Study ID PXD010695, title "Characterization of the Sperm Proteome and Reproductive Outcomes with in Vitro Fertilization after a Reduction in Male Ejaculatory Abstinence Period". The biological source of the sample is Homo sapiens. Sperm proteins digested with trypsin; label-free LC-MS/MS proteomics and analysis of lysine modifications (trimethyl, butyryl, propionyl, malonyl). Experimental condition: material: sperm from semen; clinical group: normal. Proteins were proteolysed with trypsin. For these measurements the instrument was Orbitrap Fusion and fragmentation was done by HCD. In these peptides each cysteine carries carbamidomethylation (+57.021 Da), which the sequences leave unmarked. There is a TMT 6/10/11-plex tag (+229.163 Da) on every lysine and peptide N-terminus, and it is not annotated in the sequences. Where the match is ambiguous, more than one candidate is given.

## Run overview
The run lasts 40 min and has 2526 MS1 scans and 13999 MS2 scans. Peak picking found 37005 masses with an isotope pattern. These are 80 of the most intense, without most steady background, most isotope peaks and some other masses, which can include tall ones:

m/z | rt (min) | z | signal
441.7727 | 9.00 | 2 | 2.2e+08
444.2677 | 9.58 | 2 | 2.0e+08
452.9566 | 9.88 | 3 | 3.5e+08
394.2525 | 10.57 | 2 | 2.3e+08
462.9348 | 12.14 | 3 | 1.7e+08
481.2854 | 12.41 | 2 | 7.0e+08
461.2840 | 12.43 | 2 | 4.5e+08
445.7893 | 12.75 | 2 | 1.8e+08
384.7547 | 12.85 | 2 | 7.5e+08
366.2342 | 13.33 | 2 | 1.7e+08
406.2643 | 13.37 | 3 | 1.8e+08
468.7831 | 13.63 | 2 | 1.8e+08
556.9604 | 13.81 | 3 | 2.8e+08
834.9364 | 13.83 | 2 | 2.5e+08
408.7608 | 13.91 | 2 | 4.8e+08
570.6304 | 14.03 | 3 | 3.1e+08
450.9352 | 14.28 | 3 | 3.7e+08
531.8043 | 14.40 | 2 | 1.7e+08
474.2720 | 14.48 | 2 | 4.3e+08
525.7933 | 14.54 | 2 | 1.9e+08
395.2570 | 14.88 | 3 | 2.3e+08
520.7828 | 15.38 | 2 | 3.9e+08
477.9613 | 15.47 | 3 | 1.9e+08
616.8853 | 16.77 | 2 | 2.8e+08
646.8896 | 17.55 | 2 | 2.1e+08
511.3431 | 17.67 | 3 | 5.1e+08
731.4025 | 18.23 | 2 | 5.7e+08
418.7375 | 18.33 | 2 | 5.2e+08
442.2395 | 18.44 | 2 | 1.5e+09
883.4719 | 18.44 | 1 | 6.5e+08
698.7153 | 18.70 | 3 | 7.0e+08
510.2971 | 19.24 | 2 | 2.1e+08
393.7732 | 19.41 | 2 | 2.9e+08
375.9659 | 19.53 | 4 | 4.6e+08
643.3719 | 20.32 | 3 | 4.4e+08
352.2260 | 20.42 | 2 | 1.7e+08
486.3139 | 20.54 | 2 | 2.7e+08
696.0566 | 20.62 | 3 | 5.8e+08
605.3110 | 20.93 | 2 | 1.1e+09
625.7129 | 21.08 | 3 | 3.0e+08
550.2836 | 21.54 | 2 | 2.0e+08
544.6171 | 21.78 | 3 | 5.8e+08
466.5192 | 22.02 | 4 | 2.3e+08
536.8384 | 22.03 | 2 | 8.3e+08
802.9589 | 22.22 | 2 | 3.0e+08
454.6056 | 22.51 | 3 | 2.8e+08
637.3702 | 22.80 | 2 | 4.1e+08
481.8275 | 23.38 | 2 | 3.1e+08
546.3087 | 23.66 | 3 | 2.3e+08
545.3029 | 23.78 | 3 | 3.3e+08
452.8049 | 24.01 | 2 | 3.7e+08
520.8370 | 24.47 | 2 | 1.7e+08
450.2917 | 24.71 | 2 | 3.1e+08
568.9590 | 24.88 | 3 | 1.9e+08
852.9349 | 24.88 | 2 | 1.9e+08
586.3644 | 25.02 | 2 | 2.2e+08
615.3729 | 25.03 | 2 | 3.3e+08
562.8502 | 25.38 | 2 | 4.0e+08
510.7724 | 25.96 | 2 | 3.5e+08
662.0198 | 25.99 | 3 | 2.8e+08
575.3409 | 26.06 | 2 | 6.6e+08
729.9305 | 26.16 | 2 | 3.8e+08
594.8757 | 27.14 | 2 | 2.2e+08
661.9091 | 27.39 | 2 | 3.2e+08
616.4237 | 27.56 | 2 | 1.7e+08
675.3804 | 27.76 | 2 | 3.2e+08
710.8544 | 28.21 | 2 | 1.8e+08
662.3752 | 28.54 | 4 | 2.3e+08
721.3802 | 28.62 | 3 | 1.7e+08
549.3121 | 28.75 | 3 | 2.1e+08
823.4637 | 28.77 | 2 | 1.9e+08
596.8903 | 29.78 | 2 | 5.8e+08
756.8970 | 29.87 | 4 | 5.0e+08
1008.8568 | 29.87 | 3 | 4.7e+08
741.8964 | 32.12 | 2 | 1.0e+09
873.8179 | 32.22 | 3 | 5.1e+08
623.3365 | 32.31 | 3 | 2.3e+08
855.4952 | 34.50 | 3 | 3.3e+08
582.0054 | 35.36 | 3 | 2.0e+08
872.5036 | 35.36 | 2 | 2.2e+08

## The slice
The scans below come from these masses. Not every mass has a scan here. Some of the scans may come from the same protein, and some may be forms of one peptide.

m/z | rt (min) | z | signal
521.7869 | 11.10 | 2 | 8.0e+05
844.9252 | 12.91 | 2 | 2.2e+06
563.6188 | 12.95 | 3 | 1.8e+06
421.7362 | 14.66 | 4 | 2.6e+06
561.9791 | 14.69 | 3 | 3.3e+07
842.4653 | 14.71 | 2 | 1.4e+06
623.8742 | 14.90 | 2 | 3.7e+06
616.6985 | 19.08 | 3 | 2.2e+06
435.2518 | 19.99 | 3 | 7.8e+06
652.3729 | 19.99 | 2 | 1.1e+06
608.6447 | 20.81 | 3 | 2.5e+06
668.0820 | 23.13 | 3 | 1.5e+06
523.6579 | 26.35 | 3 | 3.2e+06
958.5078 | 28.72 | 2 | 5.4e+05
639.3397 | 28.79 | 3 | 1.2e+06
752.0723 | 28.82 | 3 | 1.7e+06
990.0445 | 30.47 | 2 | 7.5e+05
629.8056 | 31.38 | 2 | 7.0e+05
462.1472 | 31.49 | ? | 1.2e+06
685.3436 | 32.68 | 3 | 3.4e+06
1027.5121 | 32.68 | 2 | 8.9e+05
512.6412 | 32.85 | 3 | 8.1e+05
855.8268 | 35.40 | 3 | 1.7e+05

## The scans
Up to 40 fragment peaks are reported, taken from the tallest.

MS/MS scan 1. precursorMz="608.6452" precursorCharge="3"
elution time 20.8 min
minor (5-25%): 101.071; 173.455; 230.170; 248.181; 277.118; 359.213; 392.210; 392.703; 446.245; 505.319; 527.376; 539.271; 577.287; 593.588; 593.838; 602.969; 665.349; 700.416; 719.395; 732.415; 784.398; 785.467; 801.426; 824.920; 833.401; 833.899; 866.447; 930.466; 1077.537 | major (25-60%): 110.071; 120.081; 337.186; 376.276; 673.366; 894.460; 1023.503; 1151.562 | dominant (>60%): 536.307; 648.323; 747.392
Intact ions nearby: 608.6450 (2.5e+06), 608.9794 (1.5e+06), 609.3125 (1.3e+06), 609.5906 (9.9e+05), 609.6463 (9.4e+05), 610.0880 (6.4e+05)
Fragment assignments:
ion	m/z
y1	376.276
y2	536.307
y3	673.366
y3^2+	337.186
y4	801.426
y5	930.466
y6	1077.537
y6^2+	539.271
b1	359.213
b2	446.245
b3	577.287
b4	648.323
b5	747.392
b6	894.460
b7	1023.503
b8	1151.562
y4-17	784.398
y4-17^2+	392.703
a5	719.395
precursor-17^3+	602.969
int FE	277.118
imm(Q)	101.071
imm(H)	110.071
imm(F)	120.081
intact tag	230.170
Candidate: ESMAVFEQHCK
Probability correct: 99%
From: Mitogen-activated protein kinase kinase kinase 7 (MAP3K7, O43318)

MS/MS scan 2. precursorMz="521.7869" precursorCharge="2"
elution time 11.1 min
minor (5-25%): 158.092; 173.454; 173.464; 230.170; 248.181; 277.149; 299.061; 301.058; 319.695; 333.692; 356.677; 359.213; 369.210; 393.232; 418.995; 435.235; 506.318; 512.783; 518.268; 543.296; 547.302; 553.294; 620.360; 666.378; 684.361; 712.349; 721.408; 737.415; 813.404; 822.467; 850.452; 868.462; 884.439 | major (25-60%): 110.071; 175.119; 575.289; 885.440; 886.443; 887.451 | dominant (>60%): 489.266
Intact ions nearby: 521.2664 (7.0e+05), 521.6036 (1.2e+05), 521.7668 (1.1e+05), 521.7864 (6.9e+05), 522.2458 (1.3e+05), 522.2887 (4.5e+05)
Fragment assignments:
ion	m/z
y1	175.119
y5	547.302
y6	684.361
b1	359.213
b3	553.294
b4	666.378
b4^2+	333.692
b5	737.415
b5^2+	369.210
b6	868.462
y1-17	158.092
b6-18	850.452
precursor-18^2+	512.783
imm(H)	110.071
intact tag	230.170
Candidate: EHGIAMR
Probability correct: 99%
From: COX assembly mitochondrial protein 2 homolog (CMC2, Q9NRP2)

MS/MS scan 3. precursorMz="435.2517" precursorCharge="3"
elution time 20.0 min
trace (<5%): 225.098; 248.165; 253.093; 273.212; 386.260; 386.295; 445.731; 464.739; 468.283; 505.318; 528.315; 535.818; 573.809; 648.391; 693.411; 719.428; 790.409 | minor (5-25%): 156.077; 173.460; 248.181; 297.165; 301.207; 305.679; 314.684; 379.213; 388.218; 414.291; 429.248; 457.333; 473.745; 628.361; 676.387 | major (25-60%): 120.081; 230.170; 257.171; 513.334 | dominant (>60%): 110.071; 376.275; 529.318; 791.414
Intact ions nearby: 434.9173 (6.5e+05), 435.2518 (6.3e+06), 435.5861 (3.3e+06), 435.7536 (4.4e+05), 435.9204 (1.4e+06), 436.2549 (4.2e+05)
Fragment assignments:
ion	m/z
y1	376.275
y2	513.334
y2^2+	257.171
y3	628.361
y3^2+	314.684
y4^2+	388.218
y5^2+	445.731
b1	301.207
b2	414.291
b3	529.318
b4	676.387
b5	791.414
b6^2+	464.739
y3-18^2+	305.679
y4-18^2+	379.213
a1	273.212
a2	386.295
a4	648.391
precursor-18^3+	429.248
int DH-28	225.098
int DH	253.093
imm(H)	110.071
imm(F)	120.081
intact tag	230.170
Candidate: AIDFDHK
Probability correct: 99%
From: Adenylate kinase 9 (AK9, Q5TCS8)

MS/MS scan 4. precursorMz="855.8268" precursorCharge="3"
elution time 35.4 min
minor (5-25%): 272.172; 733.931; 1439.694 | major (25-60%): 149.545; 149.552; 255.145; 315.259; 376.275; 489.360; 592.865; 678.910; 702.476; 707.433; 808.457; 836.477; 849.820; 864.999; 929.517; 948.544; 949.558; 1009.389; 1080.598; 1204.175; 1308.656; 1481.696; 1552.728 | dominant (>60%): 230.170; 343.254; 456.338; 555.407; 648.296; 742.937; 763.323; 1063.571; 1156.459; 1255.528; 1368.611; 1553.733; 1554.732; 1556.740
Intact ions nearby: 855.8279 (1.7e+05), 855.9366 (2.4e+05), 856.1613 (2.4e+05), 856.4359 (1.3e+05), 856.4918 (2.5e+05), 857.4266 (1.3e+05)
Fragment assignments: none made
Candidate: no reliable match
A peptide near this m/z would explain some peaks: LLVFMDDMNMPR, charge 2, m/z 855.93; its peaks: y2 272.172, b2 456.338, b3 555.407, y5 648.296, b4 702.476, y6 763.323, b6 948.544, y8 1009.389, b7 1063.571, y9 1156.459, y10 1255.528, b9 1308.656, y11 1368.611, b10 1439.694

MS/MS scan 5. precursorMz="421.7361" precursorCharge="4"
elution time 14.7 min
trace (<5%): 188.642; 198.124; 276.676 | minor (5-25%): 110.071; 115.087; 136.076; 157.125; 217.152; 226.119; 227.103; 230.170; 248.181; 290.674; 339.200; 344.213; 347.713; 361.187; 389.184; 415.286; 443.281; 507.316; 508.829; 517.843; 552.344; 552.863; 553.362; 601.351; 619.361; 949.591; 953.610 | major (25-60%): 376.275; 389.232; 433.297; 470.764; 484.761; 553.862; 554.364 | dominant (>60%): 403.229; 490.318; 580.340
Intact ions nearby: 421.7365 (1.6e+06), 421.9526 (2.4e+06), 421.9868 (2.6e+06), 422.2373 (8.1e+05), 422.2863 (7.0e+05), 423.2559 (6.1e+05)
Fragment assignments:
ion	m/z
y1	376.275
y1^2+	188.642
y2	433.297
y2^2+	217.152
y3	490.318
y4	619.361
b1	344.213
b2	443.281
b3	580.340
b3^2+	290.674
b4^2+	339.200
b5^2+	403.229
b6^2+	484.761
y4-18	601.351
a2	415.286
a3	552.344
int PQ-28	198.124
int PQ	226.119
int PE	227.103
int PQY	389.184
imm(H)	110.071
imm(Y)	136.076
intact tag	230.170
Candidate: NVHPQYPEGGK
Probability correct: 99%
From: NADH-cytochrome b5 reductase 2 (CYB5R2, Q6BCY4)

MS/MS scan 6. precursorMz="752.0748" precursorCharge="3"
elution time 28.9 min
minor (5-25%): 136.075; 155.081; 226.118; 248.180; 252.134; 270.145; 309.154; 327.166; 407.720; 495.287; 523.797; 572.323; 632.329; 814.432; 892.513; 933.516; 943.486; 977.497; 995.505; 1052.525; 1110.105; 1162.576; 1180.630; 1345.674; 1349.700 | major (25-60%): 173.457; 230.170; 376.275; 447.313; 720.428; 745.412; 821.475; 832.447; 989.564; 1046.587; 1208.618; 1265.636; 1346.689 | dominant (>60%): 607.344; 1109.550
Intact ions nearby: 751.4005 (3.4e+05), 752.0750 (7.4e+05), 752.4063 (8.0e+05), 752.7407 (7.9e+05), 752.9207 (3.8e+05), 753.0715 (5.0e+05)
Fragment assignments:
ion	m/z
y1	376.275
y2	447.313
y3	607.344
y4	720.428
y5	821.475
y6	892.513
y7	989.564
y7^2+	495.287
y8	1046.587
y8^2+	523.797
b3	632.329
b4	745.412
b5	832.447
b6	995.505
b7	1052.525
b8	1109.550
b9	1208.618
b10	1265.636
b5-18	814.432
b6-18	977.497
a9	1180.630
int GP	155.081
int GPA	226.118
int PAT-18	252.134
int PAT	270.145
int GPAT	327.166
imm(Y)	136.075
intact tag	230.170
Candidate: ELCISYGGVGPATICAK
Probability correct: 99%
From: Aldehyde oxidase (AOX1, Q06278)

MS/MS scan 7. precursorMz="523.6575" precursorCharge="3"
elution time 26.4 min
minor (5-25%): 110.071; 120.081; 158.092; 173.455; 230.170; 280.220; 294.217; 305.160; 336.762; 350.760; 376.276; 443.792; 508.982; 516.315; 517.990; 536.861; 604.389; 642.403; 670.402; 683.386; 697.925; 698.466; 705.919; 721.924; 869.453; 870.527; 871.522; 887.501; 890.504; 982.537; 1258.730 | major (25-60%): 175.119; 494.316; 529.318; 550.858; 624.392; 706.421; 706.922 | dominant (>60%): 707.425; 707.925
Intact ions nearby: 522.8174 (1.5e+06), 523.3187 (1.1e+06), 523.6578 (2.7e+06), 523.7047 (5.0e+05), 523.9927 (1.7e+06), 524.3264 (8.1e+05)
Fragment assignments:
ion	m/z
y1	175.119
y5	683.386
y7	869.453
y8	982.537
b1^2+	294.217
b2^2+	350.760
b4^2+	443.792
b5^2+	494.316
b6^2+	550.858
b7^2+	624.392
b8^2+	697.925
y1-17	158.092
y2-17	305.160
imm(F)	120.081
intact tag	230.170
Candidate: KIGETIFFR
Probability correct: 99%
From: NADH-cytochrome b5 reductase 2 (CYB5R2, Q6BCY4)

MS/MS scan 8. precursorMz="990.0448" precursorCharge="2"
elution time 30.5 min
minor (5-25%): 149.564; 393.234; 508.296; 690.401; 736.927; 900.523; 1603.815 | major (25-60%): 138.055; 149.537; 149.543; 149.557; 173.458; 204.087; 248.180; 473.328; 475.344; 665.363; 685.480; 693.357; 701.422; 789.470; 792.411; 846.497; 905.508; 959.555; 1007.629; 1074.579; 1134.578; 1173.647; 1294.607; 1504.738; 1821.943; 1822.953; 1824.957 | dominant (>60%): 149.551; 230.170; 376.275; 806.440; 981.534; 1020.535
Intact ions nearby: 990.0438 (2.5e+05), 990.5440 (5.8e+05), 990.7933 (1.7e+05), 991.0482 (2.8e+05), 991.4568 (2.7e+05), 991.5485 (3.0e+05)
Fragment assignments:
ion	m/z
y1	376.275
y2	475.344
y4	685.480
y6	959.555
y7	1074.579
y8	1173.647
b1	393.234
b4	693.357
b5	806.440
b6	905.508
b7	1020.535
b8	1134.578
b9	1294.607
b11	1504.738
b12	1603.815
a4	665.363
precursor-17^2+	981.534
intact tag	230.170
Candidate: YGGWIVDNCPIVK
Probability correct: 99%
From: Adenylate kinase 9 (AK9, Q5TCS8)

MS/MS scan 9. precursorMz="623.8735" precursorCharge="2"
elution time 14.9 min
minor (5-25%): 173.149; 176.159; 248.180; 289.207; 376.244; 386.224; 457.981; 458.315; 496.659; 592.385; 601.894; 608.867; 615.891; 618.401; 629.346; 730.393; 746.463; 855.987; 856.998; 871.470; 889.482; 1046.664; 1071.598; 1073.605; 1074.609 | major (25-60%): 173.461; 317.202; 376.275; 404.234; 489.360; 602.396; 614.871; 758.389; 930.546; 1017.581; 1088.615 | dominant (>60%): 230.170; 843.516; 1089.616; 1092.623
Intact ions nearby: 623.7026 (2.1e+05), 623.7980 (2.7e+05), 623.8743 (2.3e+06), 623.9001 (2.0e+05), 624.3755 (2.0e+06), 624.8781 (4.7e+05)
Fragment assignments:
ion	m/z
y1	376.275
y2	489.360
y3	618.401
y4	746.463
y5	843.516
y6	930.546
b1	317.202
b2	404.234
b4	629.346
b5	758.389
b6	871.470
b2-18	386.224
a1	289.207
a5	730.393
precursor-18^2+	614.871
intact tag	230.170
Candidate: SSPQEIK
Probability correct: 99%
From: Ubiquitin conjugation factor E4 A (UBE4A, Q14139)

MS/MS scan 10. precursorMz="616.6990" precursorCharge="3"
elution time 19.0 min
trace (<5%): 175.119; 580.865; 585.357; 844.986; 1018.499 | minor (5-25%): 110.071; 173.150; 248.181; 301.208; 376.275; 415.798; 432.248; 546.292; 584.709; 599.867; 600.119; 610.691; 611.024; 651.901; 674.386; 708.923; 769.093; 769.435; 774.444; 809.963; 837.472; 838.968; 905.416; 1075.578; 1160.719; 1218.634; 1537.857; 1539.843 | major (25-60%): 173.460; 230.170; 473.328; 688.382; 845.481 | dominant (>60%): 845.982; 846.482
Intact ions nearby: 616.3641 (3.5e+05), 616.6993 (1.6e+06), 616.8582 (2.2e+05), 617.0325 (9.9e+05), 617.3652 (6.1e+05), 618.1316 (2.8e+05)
Fragment assignments:
ion	m/z
y1	376.275
y2	473.328
y3^2+	415.798
y6	1160.719
y6^2+	580.865
y8^2+	651.901
y9^2+	708.923
y10^2+	774.444
b1	301.208
b2	432.248
b3	546.292
b7	905.416
b8	1018.499
b9^2+	688.382
precursor-18^3+	610.691
precursor-17^3+	611.024
intact tag	230.170
Candidate: AMNAAGCLKPK
Probability correct: 99%
From: Adenylate kinase 9 (AK9, Q5TCS8)

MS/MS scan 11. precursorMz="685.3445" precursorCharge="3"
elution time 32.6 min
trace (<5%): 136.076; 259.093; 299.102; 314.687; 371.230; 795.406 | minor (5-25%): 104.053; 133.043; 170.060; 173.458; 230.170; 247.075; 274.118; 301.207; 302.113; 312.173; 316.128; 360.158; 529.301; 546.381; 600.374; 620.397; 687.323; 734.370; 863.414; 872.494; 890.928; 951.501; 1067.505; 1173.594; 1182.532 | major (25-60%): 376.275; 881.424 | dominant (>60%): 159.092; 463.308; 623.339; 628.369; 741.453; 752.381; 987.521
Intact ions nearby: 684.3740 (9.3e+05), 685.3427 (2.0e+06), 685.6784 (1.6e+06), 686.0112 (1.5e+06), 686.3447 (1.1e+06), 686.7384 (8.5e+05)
Fragment assignments:
ion	m/z
y1	376.275
y2	463.308
y3	623.339
y3^2+	312.173
y4	752.381
y5	881.424
y6	1067.505
y7	1182.532
b1	301.207
b3	529.301
b4	628.369
b5	741.453
b6	872.494
b7	987.521
b8	1173.594
y4-18	734.370
y5-18	863.414
a4	600.374
int MD	247.075
int EE	259.093
int DW-28	274.118
int DW	302.113
int WE	316.128
int IMD	360.158
int PMVIMD	687.323
imm(M)	104.053
imm(C(cam))	133.043
imm(W)	159.092
intact tag	230.170
Candidate: APMVIMDWEECSK
Probability correct: 99%
From: Serine protease 55 (PRSS55, Q6UWB4)

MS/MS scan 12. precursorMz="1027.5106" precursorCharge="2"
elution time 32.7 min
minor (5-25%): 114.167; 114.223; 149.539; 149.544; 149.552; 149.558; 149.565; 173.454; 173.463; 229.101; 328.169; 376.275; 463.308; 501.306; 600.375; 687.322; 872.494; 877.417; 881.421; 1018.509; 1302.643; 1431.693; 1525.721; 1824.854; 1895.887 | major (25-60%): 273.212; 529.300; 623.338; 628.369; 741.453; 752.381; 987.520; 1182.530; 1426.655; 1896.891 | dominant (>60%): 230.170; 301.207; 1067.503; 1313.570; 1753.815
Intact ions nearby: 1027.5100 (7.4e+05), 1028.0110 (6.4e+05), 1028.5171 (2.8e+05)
The same neutral mass as scan 11, in a different charge state and at about the same time. The peaks in common include that scan's b7, y1, y2, y3, y4, y5, y6 and y7.
Fragment assignments:
ion	m/z
y1	376.275
y2	463.308
y3	623.338
y4	752.381
y5	881.421
y6	1067.503
y7	1182.530
y8	1313.570
y9	1426.655
y10	1525.721
y12	1753.815
y12^2+	877.417
b1	301.207
b3	529.300
b4	628.369
b5	741.453
b6	872.494
b7	987.520
b9	1302.643
b10	1431.693
a1	273.212
a3	501.306
a4	600.375
precursor-18^2+	1018.509
int PM	229.101
int PMV	328.169
int PMVIMD	687.322
intact tag	230.170
Candidate: APMVIMDWEECSK
Probability correct: 99%
From: Serine protease 55 (PRSS55, Q6UWB4)

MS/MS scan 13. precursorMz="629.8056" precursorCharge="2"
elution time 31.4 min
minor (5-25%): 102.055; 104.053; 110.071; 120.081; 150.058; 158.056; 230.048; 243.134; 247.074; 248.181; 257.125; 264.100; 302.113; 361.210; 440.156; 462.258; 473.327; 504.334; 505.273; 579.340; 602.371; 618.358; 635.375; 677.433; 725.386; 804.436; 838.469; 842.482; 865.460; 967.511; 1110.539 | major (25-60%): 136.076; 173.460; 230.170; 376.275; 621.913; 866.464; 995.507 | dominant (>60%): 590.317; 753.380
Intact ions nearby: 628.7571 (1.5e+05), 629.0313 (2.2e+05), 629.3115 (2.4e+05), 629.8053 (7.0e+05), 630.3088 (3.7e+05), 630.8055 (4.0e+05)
Fragment assignments:
ion	m/z
y1	150.058
y2	264.100
b1	361.210
b2	462.258
b3	590.317
b4	753.380
b5	866.464
b6	995.507
y2-17	247.074
a4	725.386
a5	838.469
a6	967.511
int LE	243.134
imm(E)	102.055
imm(M)	104.053
imm(Y)	136.076
intact tag	230.170
Candidate: MTQYLENM
Probability correct: 99%
From: NADH-cytochrome b5 reductase 2 (CYB5R2, Q6BCY4)

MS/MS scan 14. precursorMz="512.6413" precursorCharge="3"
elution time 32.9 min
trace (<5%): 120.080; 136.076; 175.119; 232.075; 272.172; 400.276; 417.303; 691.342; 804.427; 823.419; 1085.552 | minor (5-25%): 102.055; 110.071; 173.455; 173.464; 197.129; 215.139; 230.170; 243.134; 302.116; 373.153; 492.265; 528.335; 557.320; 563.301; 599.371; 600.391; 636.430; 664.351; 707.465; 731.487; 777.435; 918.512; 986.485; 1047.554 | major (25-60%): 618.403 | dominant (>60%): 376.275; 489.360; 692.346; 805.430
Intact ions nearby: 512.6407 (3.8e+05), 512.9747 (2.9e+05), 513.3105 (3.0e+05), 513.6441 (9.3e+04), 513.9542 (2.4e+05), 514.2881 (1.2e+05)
Fragment assignments:
ion	m/z
y1	376.275
y2	489.360
y3	618.403
y4	731.487
b2	492.265
b3	563.301
b4	692.346
b5	805.430
b6	918.512
b7	1047.554
y3-18	600.391
a4	664.351
a5	777.435
int EL-28	215.139
int EL	243.134
imm(E)	102.055
imm(F)	120.080
intact tag	230.170
Candidate: FDAELLEIK
Probability correct: 99%
From: RWD domain-containing protein 1 (RWDD1, Q9H446)

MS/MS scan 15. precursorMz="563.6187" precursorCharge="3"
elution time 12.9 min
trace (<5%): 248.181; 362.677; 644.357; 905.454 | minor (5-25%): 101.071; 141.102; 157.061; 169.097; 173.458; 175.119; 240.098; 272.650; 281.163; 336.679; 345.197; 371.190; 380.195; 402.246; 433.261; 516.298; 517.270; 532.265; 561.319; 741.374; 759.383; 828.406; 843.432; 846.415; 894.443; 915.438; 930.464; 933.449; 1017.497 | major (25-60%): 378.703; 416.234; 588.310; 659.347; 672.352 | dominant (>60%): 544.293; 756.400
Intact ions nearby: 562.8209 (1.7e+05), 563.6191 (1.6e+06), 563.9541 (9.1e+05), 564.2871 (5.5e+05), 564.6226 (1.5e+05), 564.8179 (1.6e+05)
Fragment assignments:
ion	m/z
y1	175.119
y3	402.246
y4	517.270
y5	588.310
y6	659.347
y7	756.400
y7^2+	378.703
y8	843.432
y9	930.464
y10	1017.497
b1	345.197
b2	416.234
b3	544.293
b4	672.352
b5	759.383
b6	846.415
b7	933.449
b5-18	741.374
b6-18	828.406
b7-18	915.438
a3	516.298
a4	644.357
a7	905.454
int PA-28	141.102
int PA	169.097
imm(Q)	101.071
Candidate: DAQQSSSPAADNLR
Probability correct: 99%
From: Ubiquitin conjugation factor E4 A (UBE4A, Q14139)

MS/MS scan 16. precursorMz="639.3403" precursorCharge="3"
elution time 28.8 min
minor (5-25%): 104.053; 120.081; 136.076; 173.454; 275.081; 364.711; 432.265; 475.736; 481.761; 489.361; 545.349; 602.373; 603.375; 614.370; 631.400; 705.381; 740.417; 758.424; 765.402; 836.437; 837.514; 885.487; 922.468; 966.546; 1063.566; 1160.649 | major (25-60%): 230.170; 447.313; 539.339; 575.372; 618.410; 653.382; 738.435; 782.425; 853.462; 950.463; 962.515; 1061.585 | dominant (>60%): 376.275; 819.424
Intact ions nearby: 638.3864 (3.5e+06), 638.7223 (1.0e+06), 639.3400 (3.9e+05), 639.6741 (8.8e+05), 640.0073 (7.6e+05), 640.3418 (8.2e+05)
Fragment assignments:
ion	m/z
y1	376.275
y2	539.339
y3	653.382
y4	782.425
y5	853.462
y6	966.546
b2	432.265
b3	545.349
b4	705.381
b5	819.424
b6	950.463
y4-17	765.402
y5-17	836.437
a6	922.468
int CN	275.081
imm(M)	104.053
imm(Y)	136.076
intact tag	230.170
Candidate: TTLCNMLAENYK
Probability correct: 99%
From: Adenylate kinase 9 (AK9, Q5TCS8)

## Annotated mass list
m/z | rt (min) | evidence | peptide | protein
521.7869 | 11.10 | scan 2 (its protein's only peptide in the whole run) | EHGIAMR | CMC2 (rests on one peptide)
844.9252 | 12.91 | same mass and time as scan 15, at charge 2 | DAQQSSSPAADNLR | UBE4A
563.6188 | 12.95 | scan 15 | DAQQSSSPAADNLR | UBE4A
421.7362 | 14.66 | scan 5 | NVHPQYPEGGK | CYB5R2
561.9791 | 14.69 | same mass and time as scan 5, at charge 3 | NVHPQYPEGGK | CYB5R2
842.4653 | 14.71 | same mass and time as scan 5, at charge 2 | NVHPQYPEGGK | CYB5R2
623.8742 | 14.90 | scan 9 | SSPQEIK | UBE4A
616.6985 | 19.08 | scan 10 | AMNAAGCLKPK | AK9
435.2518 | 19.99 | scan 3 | AIDFDHK | AK9
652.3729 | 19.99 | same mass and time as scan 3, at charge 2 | AIDFDHK | AK9
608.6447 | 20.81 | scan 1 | ESMAVFEQHCK | MAP3K7
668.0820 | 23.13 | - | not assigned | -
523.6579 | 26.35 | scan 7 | KIGETIFFR | CYB5R2
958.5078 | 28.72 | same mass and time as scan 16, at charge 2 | TTLCNMLAENYK | AK9
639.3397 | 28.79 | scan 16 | TTLCNMLAENYK | AK9
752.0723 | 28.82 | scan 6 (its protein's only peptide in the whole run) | ELCISYGGVGPATICAK | AOX1 (rests on one peptide)
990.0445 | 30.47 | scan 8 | YGGWIVDNCPIVK | AK9
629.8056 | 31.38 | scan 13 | MTQYLENM | CYB5R2
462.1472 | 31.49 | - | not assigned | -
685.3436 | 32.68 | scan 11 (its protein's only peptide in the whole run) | APMVIMDWEECSK | PRSS55 (rests on one peptide)
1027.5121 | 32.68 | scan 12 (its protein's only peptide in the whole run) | APMVIMDWEECSK | PRSS55 (rests on one peptide)
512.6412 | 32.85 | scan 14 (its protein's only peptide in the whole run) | FDAELLEIK | RWDD1 (rests on one peptide)
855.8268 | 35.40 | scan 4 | not assigned | -

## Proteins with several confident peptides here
- Scans 3, 8, 10 and 16: 4 peptides of Adenylate kinase 9 (AK9, Q5TCS8). These scans cover residues 405-416, 629-641, 1815-1825 and 1890-1896 of its 1911 residues.
- Scans 5, 7 and 13: 3 peptides of NADH-cytochrome b5 reductase 2 (CYB5R2, Q6BCY4). These scans cover residues 91-118 of its 276 residues.
- Scans 9 and 15: 2 peptides of Ubiquitin conjugation factor E4 A (UBE4A, Q14139). These scans cover residues 358-364 and 545-558 of its 1066 residues.